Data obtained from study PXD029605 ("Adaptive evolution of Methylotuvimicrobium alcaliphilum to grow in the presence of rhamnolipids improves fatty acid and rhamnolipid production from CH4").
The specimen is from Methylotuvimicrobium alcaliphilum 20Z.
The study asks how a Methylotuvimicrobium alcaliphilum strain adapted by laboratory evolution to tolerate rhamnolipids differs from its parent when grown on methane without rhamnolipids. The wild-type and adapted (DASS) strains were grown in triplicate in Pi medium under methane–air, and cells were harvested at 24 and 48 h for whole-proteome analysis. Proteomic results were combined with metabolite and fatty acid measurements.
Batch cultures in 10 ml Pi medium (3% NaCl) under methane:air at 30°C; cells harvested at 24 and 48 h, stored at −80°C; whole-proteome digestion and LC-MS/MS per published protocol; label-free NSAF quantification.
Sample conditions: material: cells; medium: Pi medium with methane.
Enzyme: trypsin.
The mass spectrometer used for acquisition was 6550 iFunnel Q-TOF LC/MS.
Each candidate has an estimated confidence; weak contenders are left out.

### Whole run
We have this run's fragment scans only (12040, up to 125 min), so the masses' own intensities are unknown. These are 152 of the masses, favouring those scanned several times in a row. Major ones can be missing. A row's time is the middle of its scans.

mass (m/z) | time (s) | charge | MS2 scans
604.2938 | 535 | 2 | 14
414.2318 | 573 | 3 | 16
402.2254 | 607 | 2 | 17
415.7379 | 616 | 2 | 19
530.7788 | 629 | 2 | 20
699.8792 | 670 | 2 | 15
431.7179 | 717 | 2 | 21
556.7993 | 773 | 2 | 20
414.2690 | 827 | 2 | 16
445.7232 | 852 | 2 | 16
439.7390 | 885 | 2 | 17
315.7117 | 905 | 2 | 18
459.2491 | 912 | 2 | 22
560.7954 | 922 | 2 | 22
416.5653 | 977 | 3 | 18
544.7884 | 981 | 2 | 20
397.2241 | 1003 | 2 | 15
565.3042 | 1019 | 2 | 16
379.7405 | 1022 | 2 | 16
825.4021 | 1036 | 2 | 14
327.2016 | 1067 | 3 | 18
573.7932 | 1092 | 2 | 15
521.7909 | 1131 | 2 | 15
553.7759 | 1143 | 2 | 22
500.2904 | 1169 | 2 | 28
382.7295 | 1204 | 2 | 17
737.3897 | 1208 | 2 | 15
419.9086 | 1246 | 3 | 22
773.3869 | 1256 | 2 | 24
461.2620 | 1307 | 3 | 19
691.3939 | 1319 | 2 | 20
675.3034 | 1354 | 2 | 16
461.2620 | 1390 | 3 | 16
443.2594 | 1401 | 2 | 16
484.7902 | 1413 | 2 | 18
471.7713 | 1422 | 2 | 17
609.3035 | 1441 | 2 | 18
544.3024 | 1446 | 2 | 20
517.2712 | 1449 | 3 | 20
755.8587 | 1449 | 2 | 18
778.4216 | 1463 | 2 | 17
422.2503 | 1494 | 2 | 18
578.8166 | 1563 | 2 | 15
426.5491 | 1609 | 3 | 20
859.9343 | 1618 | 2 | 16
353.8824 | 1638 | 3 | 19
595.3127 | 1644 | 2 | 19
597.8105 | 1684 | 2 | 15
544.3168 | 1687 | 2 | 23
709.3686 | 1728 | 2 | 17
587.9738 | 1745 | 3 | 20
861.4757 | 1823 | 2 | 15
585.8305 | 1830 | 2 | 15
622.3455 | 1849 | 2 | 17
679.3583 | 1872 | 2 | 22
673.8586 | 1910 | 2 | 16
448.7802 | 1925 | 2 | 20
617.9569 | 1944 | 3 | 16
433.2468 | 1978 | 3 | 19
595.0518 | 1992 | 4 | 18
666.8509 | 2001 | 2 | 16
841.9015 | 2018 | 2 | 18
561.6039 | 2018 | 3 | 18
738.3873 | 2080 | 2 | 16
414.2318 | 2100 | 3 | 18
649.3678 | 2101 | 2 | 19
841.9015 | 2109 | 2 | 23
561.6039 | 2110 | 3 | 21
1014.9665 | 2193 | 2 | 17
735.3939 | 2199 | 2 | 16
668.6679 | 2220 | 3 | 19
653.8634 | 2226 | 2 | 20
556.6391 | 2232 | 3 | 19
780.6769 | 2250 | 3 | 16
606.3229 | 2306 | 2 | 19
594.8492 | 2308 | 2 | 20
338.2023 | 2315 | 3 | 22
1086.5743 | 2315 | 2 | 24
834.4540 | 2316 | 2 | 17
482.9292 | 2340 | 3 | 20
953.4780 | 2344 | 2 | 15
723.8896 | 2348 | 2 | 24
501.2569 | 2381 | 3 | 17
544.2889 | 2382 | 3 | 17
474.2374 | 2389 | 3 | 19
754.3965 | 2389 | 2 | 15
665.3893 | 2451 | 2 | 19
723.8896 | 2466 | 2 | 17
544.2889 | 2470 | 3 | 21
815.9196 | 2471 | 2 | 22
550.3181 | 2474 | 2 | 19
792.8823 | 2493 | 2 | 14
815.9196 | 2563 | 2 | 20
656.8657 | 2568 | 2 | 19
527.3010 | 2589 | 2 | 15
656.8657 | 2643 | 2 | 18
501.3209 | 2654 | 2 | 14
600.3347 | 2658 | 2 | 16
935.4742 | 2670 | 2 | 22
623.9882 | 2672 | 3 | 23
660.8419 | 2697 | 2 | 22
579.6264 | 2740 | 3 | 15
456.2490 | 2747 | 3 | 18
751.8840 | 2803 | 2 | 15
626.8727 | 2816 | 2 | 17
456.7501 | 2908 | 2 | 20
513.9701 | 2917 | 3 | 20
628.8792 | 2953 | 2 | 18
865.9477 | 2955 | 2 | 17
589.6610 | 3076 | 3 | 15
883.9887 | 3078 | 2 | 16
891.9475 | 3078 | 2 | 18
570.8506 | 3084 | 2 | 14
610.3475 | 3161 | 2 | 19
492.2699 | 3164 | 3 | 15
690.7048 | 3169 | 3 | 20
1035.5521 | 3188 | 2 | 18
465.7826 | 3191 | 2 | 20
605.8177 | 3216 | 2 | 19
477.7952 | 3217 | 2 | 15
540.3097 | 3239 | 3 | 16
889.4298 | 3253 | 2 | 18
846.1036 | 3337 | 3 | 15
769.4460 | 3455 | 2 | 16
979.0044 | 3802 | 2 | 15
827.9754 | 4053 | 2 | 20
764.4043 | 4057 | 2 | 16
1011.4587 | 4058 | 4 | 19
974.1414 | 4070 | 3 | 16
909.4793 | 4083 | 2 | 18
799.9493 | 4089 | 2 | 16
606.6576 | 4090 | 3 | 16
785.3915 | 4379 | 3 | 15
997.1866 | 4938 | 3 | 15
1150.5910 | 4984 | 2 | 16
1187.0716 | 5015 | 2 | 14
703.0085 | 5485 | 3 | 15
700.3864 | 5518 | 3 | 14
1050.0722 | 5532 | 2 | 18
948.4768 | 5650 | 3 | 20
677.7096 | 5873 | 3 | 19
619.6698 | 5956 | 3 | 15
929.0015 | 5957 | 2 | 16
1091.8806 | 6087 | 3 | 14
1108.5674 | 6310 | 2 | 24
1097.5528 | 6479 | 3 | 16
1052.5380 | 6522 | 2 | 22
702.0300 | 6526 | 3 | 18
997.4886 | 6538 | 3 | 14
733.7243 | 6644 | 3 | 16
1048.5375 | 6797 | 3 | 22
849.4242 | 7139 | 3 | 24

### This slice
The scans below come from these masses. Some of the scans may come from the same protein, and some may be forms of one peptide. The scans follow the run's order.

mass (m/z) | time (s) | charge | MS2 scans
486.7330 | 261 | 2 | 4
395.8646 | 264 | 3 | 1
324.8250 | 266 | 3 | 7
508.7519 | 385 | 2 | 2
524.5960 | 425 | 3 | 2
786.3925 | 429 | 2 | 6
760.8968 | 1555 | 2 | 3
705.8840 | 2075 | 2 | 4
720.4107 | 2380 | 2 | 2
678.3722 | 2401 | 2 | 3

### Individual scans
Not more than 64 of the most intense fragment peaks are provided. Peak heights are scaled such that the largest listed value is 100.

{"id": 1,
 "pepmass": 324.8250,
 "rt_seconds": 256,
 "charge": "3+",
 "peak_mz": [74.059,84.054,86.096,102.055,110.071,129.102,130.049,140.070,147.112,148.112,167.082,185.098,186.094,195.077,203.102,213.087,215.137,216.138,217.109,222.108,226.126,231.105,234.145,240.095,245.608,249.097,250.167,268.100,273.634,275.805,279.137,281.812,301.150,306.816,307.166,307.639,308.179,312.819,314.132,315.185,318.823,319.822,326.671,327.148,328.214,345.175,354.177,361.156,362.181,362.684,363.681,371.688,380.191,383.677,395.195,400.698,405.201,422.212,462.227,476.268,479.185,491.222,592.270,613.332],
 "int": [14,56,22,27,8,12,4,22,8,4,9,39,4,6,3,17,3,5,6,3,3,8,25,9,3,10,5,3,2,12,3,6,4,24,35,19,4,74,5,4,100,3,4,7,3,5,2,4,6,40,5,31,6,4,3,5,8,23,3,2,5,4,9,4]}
Candidates:
  ETEHLESK	99%
From: Uncharacterized protein (MEALZ_1111, G4STY0)
Fragment matches: 147.112 is y1 | 74.059 is y1++ | 234.145 is y2 | 476.268 is y4 | 613.332 is y5 | 307.166 is y5++ | 371.688 is y6++ | 422.212 is y7++ | 281.812 is y7+++ | 249.097 is b4++ | 129.102 is y1-H2O | 345.175 is y3-H2O | 362.684 is y6-H2O++ | 213.087 is b2-H2O | 479.185 is b4-H2O | 240.095 is b4-H2O++ | 592.270 is b5-H2O | 361.156 is b6-H2O++ | 102.055 is a1 | 203.102 is a2 | 318.823 is p-H2O+++ | 362.181 is int(EHL-H2O) | 380.191 is int(EHL) | 86.096 is Imm-L/I | 110.071 is Imm-H

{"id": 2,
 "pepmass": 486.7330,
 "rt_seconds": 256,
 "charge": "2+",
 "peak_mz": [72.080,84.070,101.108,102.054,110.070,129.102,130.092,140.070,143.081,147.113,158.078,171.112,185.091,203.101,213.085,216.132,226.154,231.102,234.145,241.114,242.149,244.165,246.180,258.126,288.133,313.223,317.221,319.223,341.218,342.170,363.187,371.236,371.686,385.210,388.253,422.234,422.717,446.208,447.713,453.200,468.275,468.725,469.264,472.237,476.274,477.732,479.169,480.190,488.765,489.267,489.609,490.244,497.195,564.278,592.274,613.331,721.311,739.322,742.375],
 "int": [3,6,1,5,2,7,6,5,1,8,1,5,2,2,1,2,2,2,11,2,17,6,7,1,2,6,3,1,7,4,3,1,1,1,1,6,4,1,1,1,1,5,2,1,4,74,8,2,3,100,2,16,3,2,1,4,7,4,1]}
The same neutral mass as scan 1, at another charge and at about the same time. Shared peaks include that scan's y1, y2, y4, y5 and y6++.
Candidates:
  ETEHLESK	99%
From: Uncharacterized protein (MEALZ_1111, G4STY0)
Fragment matches: 147.113 is y1 | 234.145 is y2 | 363.187 is y3 | 476.274 is y4 | 613.331 is y5 | 742.375 is y6 | 371.686 is y6++ | 231.102 is b2 | 497.195 is b4 | 739.322 is b6 | 129.102 is y1-H2O | 216.132 is y2-H2O | 213.085 is b2-H2O | 592.274 is b5-H2O | 721.311 is b6-H2O | 102.054 is a1 | 203.101 is a2 | 477.732 is p-H2O++ | 101.108 is Imm-K | 110.070 is Imm-H

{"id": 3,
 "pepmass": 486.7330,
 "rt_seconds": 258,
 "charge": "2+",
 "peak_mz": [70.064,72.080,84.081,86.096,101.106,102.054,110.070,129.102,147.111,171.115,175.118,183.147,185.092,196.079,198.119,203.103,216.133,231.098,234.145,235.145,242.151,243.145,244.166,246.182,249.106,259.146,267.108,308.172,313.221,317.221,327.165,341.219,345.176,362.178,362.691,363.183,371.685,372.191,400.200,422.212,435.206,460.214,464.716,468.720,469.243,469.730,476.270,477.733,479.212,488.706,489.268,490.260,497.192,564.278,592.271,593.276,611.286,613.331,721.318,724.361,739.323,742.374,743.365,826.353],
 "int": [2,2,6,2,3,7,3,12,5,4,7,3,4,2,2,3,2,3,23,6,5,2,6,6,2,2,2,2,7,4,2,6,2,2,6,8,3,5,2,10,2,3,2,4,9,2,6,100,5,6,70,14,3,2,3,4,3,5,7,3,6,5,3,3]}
Same precursor as scan 2 and at about the same time. Shared peaks include that scan's b6, y1, y2, y3, y4, y5, y6 and y6++.
Candidates:
  ETEHLESK	99%
From: Uncharacterized protein (MEALZ_1111, G4STY0)
Fragment matches: 147.111 is y1 | 234.145 is y2 | 363.183 is y3 | 476.270 is y4 | 613.331 is y5 | 742.374 is y6 | 371.685 is y6++ | 422.212 is y7++ | 231.098 is b2 | 497.192 is b4 | 249.106 is b4++ | 739.323 is b6 | 826.353 is b7 | 129.102 is y1-H2O | 216.133 is y2-H2O | 345.176 is y3-H2O | 724.361 is y6-H2O | 362.691 is y6-H2O++ | 592.271 is b5-H2O | 721.318 is b6-H2O | 102.054 is a1 | 203.103 is a2 | 477.733 is p-H2O++ | 267.108 is int(EH) | 84.081 is Imm-K-NH3 | 86.096 is Imm-L/I | 101.106 is Imm-K | 110.070 is Imm-H

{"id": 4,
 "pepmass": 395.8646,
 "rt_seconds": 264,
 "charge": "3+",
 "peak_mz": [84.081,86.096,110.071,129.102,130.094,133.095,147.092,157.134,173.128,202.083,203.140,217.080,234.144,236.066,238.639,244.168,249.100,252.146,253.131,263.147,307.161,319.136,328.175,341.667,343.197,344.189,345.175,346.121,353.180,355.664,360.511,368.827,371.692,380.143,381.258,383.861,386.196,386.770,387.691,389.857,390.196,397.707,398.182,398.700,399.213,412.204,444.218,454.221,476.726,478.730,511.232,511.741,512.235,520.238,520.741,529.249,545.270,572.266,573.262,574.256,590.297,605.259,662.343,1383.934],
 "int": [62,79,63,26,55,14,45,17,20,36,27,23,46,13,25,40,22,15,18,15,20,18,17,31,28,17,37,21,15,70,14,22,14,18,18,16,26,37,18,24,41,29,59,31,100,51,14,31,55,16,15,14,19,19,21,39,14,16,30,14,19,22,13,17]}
Relative to scan 1, the neutral mass is about 213.12 Da heavier. Shared peaks include that scan's y2 and y6++. Moved by the same mass, divided by the ion's charge: that scan's b4++ to 355.664 (b6++ here).
Candidates:
  GRETEHLESK	99%
From: Uncharacterized protein (MEALZ_1111, G4STY0)
Fragment matches: 234.144 is y2 | 238.639 is y4++ | 371.692 is y6++ | 444.218 is b4 | 573.262 is b5 | 355.664 is b6++ | 412.204 is b7++ | 476.726 is b8++ | 520.238 is b9++ | 129.102 is y1-H2O | 345.175 is y3-H2O | 511.232 is b9-H2O++ | 389.857 is p-H2O+++ | 84.081 is Imm-K-NH3 | 86.096 is Imm-L/I | 110.071 is Imm-H | 520.741 is b9++ isotope

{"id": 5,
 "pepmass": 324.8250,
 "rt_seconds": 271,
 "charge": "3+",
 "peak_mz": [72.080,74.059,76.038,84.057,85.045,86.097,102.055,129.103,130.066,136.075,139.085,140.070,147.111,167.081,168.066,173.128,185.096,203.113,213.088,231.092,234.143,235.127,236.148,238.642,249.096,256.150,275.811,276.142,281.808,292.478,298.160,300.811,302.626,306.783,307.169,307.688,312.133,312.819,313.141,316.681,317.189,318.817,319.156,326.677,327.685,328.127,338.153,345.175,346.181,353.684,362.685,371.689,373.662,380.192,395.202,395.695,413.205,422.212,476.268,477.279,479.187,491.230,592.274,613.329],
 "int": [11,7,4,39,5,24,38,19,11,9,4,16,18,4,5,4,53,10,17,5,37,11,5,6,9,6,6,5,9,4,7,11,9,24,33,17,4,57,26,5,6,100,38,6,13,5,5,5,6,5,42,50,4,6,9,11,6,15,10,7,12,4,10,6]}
The same precursor as scan 1 and at about the same time. Shared peaks include scan 1's y1, y1++, y2, y4, y5, y5++, y6++ and y7++.
Candidates:
  ETEHLESK	99%
From: Uncharacterized protein (MEALZ_1111, G4STY0)
Fragment matches: 147.111 is y1 | 74.059 is y1++ | 234.143 is y2 | 476.268 is y4 | 238.642 is y4++ | 613.329 is y5 | 307.169 is y5++ | 371.689 is y6++ | 422.212 is y7++ | 129.103 is y1-H2O | 345.175 is y3-H2O | 298.160 is y5-H2O++ | 362.685 is y6-H2O++ | 413.205 is y7-H2O++ | 213.088 is b2-H2O | 479.187 is b4-H2O | 592.274 is b5-H2O | 102.055 is a1 | 318.817 is p-H2O+++ | 319.156 is p-NH3+++ | 380.192 is int(EHL) | 86.097 is Imm-L/I

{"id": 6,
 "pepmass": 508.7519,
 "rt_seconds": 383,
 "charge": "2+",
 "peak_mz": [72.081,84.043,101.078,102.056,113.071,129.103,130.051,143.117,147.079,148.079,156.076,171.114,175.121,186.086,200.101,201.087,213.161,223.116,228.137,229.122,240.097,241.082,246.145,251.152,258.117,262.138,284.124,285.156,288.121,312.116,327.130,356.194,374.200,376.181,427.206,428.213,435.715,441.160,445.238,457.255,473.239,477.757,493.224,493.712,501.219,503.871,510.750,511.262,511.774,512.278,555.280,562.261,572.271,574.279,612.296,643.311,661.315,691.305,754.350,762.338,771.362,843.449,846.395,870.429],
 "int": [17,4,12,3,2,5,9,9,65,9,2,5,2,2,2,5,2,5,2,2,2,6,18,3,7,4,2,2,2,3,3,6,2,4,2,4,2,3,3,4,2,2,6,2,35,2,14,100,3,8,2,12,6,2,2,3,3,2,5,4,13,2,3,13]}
Candidates:
  AVGQSEAQVQ	99%
From: Uncharacterized protein (MEALZ_1111, G4STY0)
Fragment matches: 246.145 is y2 | 374.200 is y3 | 445.238 is y4 | 574.279 is y5 | 661.315 is y6 | 846.395 is y8 | 171.114 is b2 | 228.137 is b3 | 356.194 is b4 | 572.271 is b6 | 643.311 is b7 | 771.362 is b8 | 870.429 is b9 | 130.051 is y1-NH3 | 229.122 is y2-NH3 | 428.213 is y4-NH3 | 754.350 is b8-NH3 | 143.117 is a2 | 285.156 is int(VGQ) | 288.121 is int(SEA) | 72.081 is Imm-V | 84.043 is Imm-E-H2O | 102.056 is Imm-E

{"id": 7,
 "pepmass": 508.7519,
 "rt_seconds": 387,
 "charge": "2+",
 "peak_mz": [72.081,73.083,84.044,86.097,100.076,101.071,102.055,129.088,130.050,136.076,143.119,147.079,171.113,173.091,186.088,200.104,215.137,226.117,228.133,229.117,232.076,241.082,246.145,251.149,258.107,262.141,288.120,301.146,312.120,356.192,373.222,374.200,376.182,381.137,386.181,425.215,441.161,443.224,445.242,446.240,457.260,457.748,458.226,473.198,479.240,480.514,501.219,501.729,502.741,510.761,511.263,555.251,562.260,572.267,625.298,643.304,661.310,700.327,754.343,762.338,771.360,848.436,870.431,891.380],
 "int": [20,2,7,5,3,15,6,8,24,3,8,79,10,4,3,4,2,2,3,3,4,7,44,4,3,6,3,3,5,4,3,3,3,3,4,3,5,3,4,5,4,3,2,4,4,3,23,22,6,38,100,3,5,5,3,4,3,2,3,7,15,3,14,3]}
The same precursor as scan 6 and at about the same time. The peaks in common include that scan's b6, b7, b8, b9, y2, y3, y4 and y6.
Candidates:
  AVGQSEAQVQ	99%
From: Uncharacterized protein (MEALZ_1111, G4STY0)
Fragment matches: 147.079 is y1 | 246.145 is y2 | 374.200 is y3 | 445.242 is y4 | 661.310 is y6 | 171.113 is b2 | 228.133 is b3 | 356.192 is b4 | 443.224 is b5 | 572.267 is b6 | 643.304 is b7 | 771.360 is b8 | 870.431 is b9 | 130.050 is y1-NH3 | 229.117 is y2-NH3 | 425.215 is b5-H2O | 625.298 is b7-H2O | 754.343 is b8-NH3 | 143.119 is a2 | 186.088 is int(GQ) | 200.104 is int(AQ) | 288.120 is int(SEA) | 72.081 is Imm-V | 84.044 is Imm-E-H2O | 101.071 is Imm-Q | 102.055 is Imm-E

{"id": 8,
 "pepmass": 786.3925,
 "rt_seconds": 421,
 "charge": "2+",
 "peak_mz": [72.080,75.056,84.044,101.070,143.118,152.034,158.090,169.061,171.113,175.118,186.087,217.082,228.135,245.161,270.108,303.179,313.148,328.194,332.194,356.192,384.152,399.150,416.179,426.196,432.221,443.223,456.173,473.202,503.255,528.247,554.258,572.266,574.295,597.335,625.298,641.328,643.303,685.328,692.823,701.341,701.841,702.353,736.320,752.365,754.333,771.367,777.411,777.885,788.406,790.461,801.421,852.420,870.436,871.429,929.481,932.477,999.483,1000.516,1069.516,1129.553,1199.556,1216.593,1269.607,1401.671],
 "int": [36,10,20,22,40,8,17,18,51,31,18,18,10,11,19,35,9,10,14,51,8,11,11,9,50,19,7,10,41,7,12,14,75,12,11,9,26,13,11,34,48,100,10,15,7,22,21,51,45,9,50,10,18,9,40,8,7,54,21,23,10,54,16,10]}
Against scan 6, the neutral mass is about 555.28 Da heavier. Recurring here: that scan's b2, b3, b4, b6, b7, b8 and b9. Moved by the same mass: scan 6's y2 to 801.421 (y7 here), y3 to 929.481 (y8 here), y4 to 1000.516 (y9 here), y5 to 1129.553 (y10 here), y6 to 1216.593 (y11 here).
Candidates:
  AVGQSEAQVQAAEQR	99%
From: Uncharacterized protein (MEALZ_1111, G4STY0)
Fragment matches: 175.118 is y1 | 303.179 is y2 | 432.221 is y3 | 503.255 is y4 | 574.295 is y5 | 702.353 is y6 | 801.421 is y7 | 929.481 is y8 | 1000.516 is y9 | 1129.553 is y10 | 1216.593 is y11 | 1401.671 is y13 | 701.341 is y13++ | 171.113 is b2 | 228.135 is b3 | 356.192 is b4 | 443.223 is b5 | 572.266 is b6 | 643.303 is b7 | 771.367 is b8 | 870.436 is b9 | 1069.516 is b11 | 1269.607 is b13 | 158.090 is y1-NH3 | 685.328 is y6-NH3 | 1199.556 is y11-NH3 | 692.823 is y13-NH3++ | 426.196 is b5-NH3 | 554.258 is b6-H2O | 625.298 is b7-H2O | 754.333 is b8-NH3 | 852.420 is b9-H2O | 143.118 is a2 | 777.885 is p-NH3++ | 186.087 is int(GQ) | 217.082 is int(SE) | 416.179 is int(QSEA) | 72.080 is Imm-V | 84.044 is Imm-E-H2O | 101.070 is Imm-Q | 701.841 is y13++ isotope

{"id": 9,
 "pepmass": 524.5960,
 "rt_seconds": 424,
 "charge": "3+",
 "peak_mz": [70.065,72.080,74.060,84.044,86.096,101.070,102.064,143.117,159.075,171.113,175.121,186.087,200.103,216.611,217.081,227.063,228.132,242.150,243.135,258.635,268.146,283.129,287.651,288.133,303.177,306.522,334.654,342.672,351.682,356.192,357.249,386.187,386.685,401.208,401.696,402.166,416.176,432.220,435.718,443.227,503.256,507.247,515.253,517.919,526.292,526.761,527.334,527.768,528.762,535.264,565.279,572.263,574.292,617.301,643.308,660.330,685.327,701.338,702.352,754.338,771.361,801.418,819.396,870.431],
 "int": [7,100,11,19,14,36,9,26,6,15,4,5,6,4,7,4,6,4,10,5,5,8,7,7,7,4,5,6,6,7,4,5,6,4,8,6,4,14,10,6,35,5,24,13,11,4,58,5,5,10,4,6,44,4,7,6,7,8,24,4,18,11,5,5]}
Same neutral mass as scan 8, at another charge and at about the same time. Recurring here: that scan's y1, y2, y3, y4, y5, y6, y7 and y13++.
Candidates:
  AVGQSEAQVQAAEQR	99%
From: Uncharacterized protein (MEALZ_1111, G4STY0)
Fragment matches: 175.121 is y1 | 303.177 is y2 | 432.220 is y3 | 216.611 is y3++ | 503.256 is y4 | 574.292 is y5 | 287.651 is y5++ | 702.352 is y6 | 351.682 is y6++ | 801.418 is y7 | 401.208 is y7++ | 565.279 is y10++ | 701.338 is y13++ | 171.113 is b2 | 228.132 is b3 | 356.192 is b4 | 443.227 is b5 | 572.263 is b6 | 643.308 is b7 | 771.361 is b8 | 870.431 is b9 | 685.327 is y6-NH3 | 342.672 is y6-H2O++ | 754.338 is b8-NH3 | 143.117 is a2 | 186.087 is int(GQ) | 200.103 is int(AQ) | 217.081 is int(SE) | 416.176 is int(QSEA) | 72.080 is Imm-V | 84.044 is Imm-E-H2O | 101.070 is Imm-Q

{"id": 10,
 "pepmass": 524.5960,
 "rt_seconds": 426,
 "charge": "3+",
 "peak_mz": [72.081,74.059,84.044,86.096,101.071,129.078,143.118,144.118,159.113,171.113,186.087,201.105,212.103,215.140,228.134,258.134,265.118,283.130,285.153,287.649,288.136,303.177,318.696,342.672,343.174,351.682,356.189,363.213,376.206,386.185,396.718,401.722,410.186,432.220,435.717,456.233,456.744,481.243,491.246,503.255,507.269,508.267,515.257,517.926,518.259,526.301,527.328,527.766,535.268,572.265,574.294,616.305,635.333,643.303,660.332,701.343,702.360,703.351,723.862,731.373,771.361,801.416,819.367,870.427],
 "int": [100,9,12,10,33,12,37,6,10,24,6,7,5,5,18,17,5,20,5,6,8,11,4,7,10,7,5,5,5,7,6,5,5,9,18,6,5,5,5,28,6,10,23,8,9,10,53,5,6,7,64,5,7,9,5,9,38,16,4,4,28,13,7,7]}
Same precursor as scan 9 and at about the same time. Recurring here: scan 9's y3, y4, y5, y5++, y6, y6++, y7 and y13++.
Candidates:
  AVGQSEAQVQAAEQR	99%
From: Uncharacterized protein (MEALZ_1111, G4STY0)
Fragment matches: 303.177 is y2 | 432.220 is y3 | 503.255 is y4 | 574.294 is y5 | 287.649 is y5++ | 702.360 is y6 | 351.682 is y6++ | 801.416 is y7 | 701.343 is y13++ | 171.113 is b2 | 228.134 is b3 | 356.189 is b4 | 572.265 is b6 | 643.303 is b7 | 771.361 is b8 | 870.427 is b9 | 342.672 is y6-H2O++ | 456.233 is y8-H2O++ | 143.118 is a2 | 186.087 is int(GQ) | 285.153 is int(VGQ) | 72.081 is Imm-V | 84.044 is Imm-E-H2O | 101.071 is Imm-Q

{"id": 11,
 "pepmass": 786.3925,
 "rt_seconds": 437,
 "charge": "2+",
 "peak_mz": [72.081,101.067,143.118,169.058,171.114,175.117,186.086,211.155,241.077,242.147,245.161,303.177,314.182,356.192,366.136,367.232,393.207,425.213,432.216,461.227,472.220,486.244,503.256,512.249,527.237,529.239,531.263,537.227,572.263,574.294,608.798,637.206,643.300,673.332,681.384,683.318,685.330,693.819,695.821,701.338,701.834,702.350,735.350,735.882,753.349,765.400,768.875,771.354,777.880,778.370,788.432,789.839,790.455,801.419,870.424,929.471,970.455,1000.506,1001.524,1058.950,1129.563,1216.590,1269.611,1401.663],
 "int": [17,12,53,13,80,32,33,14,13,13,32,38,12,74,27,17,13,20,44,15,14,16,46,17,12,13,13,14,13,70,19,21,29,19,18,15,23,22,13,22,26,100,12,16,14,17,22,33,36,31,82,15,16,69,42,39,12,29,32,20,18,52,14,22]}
Same precursor as scan 8 and at about the same time. Shared peaks include that scan's y6, y7, y8, y9, y10, y11, y13 and y13++.
Candidates:
  AVGQSEAQVQAAEQR	99%
From: Uncharacterized protein (MEALZ_1111, G4STY0)
Fragment matches: 175.117 is y1 | 303.177 is y2 | 432.216 is y3 | 503.256 is y4 | 574.294 is y5 | 702.350 is y6 | 801.419 is y7 | 929.471 is y8 | 1000.506 is y9 | 1129.563 is y10 | 1216.590 is y11 | 608.798 is y11++ | 1401.663 is y13 | 701.338 is y13++ | 171.114 is b2 | 356.192 is b4 | 572.263 is b6 | 643.300 is b7 | 771.354 is b8 | 870.424 is b9 | 1269.611 is b13 | 685.330 is y6-NH3 | 425.213 is b5-H2O | 753.349 is b8-H2O | 143.118 is a2 | 777.880 is p-NH3++ | 186.086 is int(GQ) | 72.081 is Imm-V | 701.834 is y13++ isotope

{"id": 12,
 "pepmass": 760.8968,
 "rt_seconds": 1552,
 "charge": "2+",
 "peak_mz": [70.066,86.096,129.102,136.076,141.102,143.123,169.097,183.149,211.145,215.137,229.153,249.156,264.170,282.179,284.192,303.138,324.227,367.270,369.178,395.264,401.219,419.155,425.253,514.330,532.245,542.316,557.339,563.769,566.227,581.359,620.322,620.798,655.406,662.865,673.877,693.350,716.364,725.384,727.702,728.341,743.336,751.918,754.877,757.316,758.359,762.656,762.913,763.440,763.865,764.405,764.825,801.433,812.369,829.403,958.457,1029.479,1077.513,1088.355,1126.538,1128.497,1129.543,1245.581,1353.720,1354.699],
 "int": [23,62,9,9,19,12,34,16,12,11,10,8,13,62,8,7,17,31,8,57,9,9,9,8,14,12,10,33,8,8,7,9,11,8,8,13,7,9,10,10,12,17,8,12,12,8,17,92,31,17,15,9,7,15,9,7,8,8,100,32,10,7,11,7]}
Candidates:
  APILPAEAPEEVER	99%
From: DnaK-related protein (MEALZ_1128, G4STZ6)
Fragment matches: 758.359 is y6 | 829.403 is y7 | 958.457 is y8 | 1029.479 is y9 | 1126.538 is y10 | 563.769 is y10++ | 620.322 is y11++ | 725.384 is y13++ | 169.097 is b2 | 282.179 is b3 | 395.264 is b4 | 763.440 is b8 | 812.369 is y7-NH3 | 716.364 is y13-H2O++ | 264.170 is b3-H2O | 141.102 is a2 | 367.270 is a4 | 183.149 is int(PI-CO) | 211.145 is int(PI) | 324.227 is int(PIL) | 369.178 is int(PAEA) | 70.066 is Imm-P | 86.096 is Imm-L/I

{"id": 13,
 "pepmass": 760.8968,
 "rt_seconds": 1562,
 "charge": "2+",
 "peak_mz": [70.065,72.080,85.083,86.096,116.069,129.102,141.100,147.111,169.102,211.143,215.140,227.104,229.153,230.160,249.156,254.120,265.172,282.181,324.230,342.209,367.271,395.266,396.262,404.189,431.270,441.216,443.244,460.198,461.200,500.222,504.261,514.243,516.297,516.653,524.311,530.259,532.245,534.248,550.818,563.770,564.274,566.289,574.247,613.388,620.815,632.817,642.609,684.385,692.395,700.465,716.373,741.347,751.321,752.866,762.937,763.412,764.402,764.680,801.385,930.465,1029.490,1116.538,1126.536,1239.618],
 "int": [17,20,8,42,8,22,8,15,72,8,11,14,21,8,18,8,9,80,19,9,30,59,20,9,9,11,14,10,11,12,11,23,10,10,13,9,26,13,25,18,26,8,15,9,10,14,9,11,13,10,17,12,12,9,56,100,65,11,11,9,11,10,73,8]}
The same precursor as scan 12 and at about the same time. The peaks in common include that scan's b3, b4, y9, y10 and y10++.
Candidates:
  APILPAEAPEEVER	90%
From: DnaK-related protein (MEALZ_1128, G4STZ6)
Fragment matches: 1029.490 is y9 | 1126.536 is y10 | 563.770 is y10++ | 1239.618 is y11 | 282.181 is b3 | 395.266 is b4 | 692.395 is b7 | 741.347 is y6-NH3 | 716.373 is y13-H2O++ | 141.100 is a2 | 367.271 is a4 | 324.230 is int(PIL) | 70.065 is Imm-P | 72.080 is Imm-V | 86.096 is Imm-L/I

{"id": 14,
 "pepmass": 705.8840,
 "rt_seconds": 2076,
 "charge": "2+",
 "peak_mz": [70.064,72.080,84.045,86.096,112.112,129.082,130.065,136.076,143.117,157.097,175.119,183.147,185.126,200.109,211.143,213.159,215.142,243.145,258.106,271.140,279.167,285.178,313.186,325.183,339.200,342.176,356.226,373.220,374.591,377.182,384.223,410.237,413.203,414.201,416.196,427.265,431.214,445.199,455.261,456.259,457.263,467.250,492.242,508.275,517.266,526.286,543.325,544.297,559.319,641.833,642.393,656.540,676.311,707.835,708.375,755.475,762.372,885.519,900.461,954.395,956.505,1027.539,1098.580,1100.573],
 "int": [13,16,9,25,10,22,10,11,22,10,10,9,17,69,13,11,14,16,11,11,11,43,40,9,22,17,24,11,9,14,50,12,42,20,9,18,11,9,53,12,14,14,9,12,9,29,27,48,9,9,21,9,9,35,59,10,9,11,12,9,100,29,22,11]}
Candidates:
  AGALAAPVDIVEER	90%
From: Protein translocase subunit SecD (secD, G4SZ44)
Fragment matches: 175.119 is y1 | 956.505 is y8 | 1027.539 is y9 | 1098.580 is y10 | 313.186 is b4 | 384.223 is b5 | 455.261 is b6 | 427.265 is a6 | 339.200 is int(AAPV) | 70.064 is Imm-P | 72.080 is Imm-V | 84.045 is Imm-E-H2O | 86.096 is Imm-L/I

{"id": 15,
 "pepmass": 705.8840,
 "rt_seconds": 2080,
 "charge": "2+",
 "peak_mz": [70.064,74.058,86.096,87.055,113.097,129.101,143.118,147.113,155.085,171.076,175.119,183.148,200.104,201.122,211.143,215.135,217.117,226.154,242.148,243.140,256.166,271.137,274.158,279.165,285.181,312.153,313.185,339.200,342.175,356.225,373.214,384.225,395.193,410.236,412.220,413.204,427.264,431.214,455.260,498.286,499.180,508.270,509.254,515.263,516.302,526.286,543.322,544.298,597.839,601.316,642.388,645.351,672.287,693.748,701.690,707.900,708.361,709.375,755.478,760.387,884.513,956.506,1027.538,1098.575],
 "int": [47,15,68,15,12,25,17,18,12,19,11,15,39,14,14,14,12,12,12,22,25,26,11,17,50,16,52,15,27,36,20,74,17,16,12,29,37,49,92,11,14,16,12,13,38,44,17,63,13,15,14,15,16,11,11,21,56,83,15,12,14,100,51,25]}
Same precursor as scan 14 and at about the same time. Recurring here: scan 14's b4, b5, b6, y1, y8, y9 and y10.
Candidates:
  AGALAAPVDIVEER	99%
From: Protein translocase subunit SecD (secD, G4SZ44)
Fragment matches: 175.119 is y1 | 645.351 is y5 | 760.387 is y6 | 956.506 is y8 | 1027.538 is y9 | 1098.575 is y10 | 200.104 is b3 | 313.185 is b4 | 384.225 is b5 | 455.260 is b6 | 427.264 is a6 | 242.148 is int(GAL) | 256.166 is int(ALA) | 312.153 is int(PVD) | 339.200 is int(AAPV) | 70.064 is Imm-P | 86.096 is Imm-L/I

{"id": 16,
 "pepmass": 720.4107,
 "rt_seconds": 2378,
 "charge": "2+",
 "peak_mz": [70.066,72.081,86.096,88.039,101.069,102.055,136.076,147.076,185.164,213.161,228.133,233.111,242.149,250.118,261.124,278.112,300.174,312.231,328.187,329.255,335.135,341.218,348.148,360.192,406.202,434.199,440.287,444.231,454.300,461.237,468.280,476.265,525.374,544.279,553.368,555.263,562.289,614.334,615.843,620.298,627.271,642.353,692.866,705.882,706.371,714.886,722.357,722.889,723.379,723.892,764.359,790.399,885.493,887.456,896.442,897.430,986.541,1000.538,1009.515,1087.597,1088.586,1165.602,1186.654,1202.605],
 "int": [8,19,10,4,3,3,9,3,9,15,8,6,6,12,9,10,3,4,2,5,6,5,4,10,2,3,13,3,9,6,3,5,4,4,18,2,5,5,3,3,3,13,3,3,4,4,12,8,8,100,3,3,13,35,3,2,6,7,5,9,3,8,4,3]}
Candidates:
  IVVQLPGIQDTTR	99%
From: Protein translocase subunit SecD (secD, G4SZ44)
Fragment matches: 620.298 is y5 | 790.399 is y7 | 887.456 is y8 | 444.231 is y8++ | 1000.538 is y9 | 614.334 is y11++ | 213.161 is b2 | 312.231 is b3 | 440.287 is b4 | 553.368 is b5 | 360.192 is y3-NH3 | 185.164 is a2 | 525.374 is a5 | 341.218 is int(VQL) | 70.066 is Imm-P | 72.081 is Imm-V | 86.096 is Imm-L/I | 88.039 is Imm-D | 101.069 is Imm-Q

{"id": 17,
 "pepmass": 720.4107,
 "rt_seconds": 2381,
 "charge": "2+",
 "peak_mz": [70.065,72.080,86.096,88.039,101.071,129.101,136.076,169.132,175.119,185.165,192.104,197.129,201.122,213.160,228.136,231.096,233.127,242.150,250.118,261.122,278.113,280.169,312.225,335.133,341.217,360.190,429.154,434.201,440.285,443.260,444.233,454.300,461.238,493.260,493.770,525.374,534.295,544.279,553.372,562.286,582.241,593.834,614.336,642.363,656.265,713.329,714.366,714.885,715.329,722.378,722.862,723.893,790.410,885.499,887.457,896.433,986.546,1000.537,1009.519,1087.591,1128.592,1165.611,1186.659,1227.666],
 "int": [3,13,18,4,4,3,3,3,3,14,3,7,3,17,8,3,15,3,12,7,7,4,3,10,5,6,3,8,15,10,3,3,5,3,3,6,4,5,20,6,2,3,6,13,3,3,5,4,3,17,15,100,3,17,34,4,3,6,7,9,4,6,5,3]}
Same precursor as scan 16 and at about the same time. Recurring here: that scan's b3, b4, b5, y7, y8, y8++, y9 and y11++.
Candidates:
  IVVQLPGIQDTTR	99%
From: Protein translocase subunit SecD (secD, G4SZ44)
Fragment matches: 175.119 is y1 | 790.410 is y7 | 887.457 is y8 | 444.233 is y8++ | 1000.537 is y9 | 1128.592 is y10 | 1227.666 is y11 | 614.336 is y11++ | 213.160 is b2 | 312.225 is b3 | 440.285 is b4 | 553.372 is b5 | 360.190 is y3-NH3 | 185.165 is a2 | 525.374 is a5 | 341.217 is int(VQL) | 70.065 is Imm-P | 72.080 is Imm-V | 86.096 is Imm-L/I | 88.039 is Imm-D | 101.071 is Imm-Q

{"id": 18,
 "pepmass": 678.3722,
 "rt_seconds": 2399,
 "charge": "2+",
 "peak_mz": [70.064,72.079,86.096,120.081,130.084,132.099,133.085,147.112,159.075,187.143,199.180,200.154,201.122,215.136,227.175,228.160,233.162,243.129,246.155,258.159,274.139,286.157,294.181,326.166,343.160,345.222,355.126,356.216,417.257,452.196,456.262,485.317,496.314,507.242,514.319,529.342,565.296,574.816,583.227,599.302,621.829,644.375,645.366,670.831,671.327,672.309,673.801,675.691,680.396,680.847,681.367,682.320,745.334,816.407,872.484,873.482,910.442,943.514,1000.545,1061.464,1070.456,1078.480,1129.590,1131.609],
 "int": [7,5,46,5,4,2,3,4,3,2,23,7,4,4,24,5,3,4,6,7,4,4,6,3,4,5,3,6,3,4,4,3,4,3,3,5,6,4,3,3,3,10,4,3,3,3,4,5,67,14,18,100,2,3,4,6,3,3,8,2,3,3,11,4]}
Candidates:
  LLEGADLDLAVAR	90%
From: DnaK-related protein (MEALZ_1128, G4STZ6)
Fragment matches: 246.155 is y2 | 345.222 is y3 | 529.342 is y5 | 644.375 is y6 | 872.484 is y8 | 943.514 is y9 | 1000.545 is y10 | 1129.590 is y11 | 565.296 is y11++ | 621.829 is y12++ | 227.175 is b2 | 356.216 is b3 | 599.302 is b6 | 199.180 is a2 | 72.079 is Imm-V | 86.096 is Imm-L/I

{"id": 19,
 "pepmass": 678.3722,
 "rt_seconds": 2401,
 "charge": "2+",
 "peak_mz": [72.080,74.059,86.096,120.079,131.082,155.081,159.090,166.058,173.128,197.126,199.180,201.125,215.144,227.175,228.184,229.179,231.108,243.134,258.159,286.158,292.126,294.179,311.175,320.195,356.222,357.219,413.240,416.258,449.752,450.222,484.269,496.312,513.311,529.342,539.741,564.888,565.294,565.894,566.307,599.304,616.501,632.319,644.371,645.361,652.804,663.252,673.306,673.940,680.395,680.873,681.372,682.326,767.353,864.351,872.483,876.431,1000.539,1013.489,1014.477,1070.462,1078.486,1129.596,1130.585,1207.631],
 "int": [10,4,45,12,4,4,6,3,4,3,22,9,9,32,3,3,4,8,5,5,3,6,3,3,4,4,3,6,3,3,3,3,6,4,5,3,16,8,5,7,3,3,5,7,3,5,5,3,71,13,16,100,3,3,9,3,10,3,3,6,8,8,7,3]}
The same precursor as scan 18 and at about the same time. Shared peaks include that scan's b3, b6, y5, y6, y8, y10, y11 and y11++.
Candidates:
  LLEGADLDLAVAR	90%
From: DnaK-related protein (MEALZ_1128, G4STZ6)
Fragment matches: 416.258 is y4 | 529.342 is y5 | 644.371 is y6 | 872.483 is y8 | 1000.539 is y10 | 1129.596 is y11 | 565.294 is y11++ | 227.175 is b2 | 356.222 is b3 | 413.240 is b4 | 484.269 is b5 | 599.304 is b6 | 199.180 is a2 | 72.080 is Imm-V | 86.096 is Imm-L/I

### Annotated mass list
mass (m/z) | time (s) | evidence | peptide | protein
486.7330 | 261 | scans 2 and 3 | ETEHLESK | Uncharacterized protein (G4STY0)
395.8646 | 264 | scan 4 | GRETEHLESK | Uncharacterized protein (G4STY0)
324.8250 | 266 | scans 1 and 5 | ETEHLESK | Uncharacterized protein (G4STY0)
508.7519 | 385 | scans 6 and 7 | AVGQSEAQVQ | Uncharacterized protein (G4STY0)
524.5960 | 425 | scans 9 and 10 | AVGQSEAQVQAAEQR | Uncharacterized protein (G4STY0)
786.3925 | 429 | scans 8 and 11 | AVGQSEAQVQAAEQR | Uncharacterized protein (G4STY0)
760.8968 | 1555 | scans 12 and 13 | APILPAEAPEEVER | DnaK-related protein (G4STZ6)
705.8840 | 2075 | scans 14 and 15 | AGALAAPVDIVEER | secD
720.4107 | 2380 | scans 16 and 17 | IVVQLPGIQDTTR | secD
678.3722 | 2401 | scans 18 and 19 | LLEGADLDLAVAR | DnaK-related protein (G4STZ6)

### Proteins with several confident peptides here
- Scans 1, 2, 3, 4, 5, 6, 7, 8, 9, 10 and 11: 4 peptides of Uncharacterized protein (MEALZ_1111, G4STY0). These scans cover residues 30-54 of its 64 residues.
- Scans 12, 13, 18 and 19: 2 peptides of DnaK-related protein (MEALZ_1128, G4STZ6). These scans cover residues 214-227 and 540-552 of its 712 residues.
- Scans 14, 15, 16 and 17: 2 peptides of Protein translocase subunit SecD (secD, G4SZ44). These scans cover residues 256-268 and 427-440 of its 615 residues.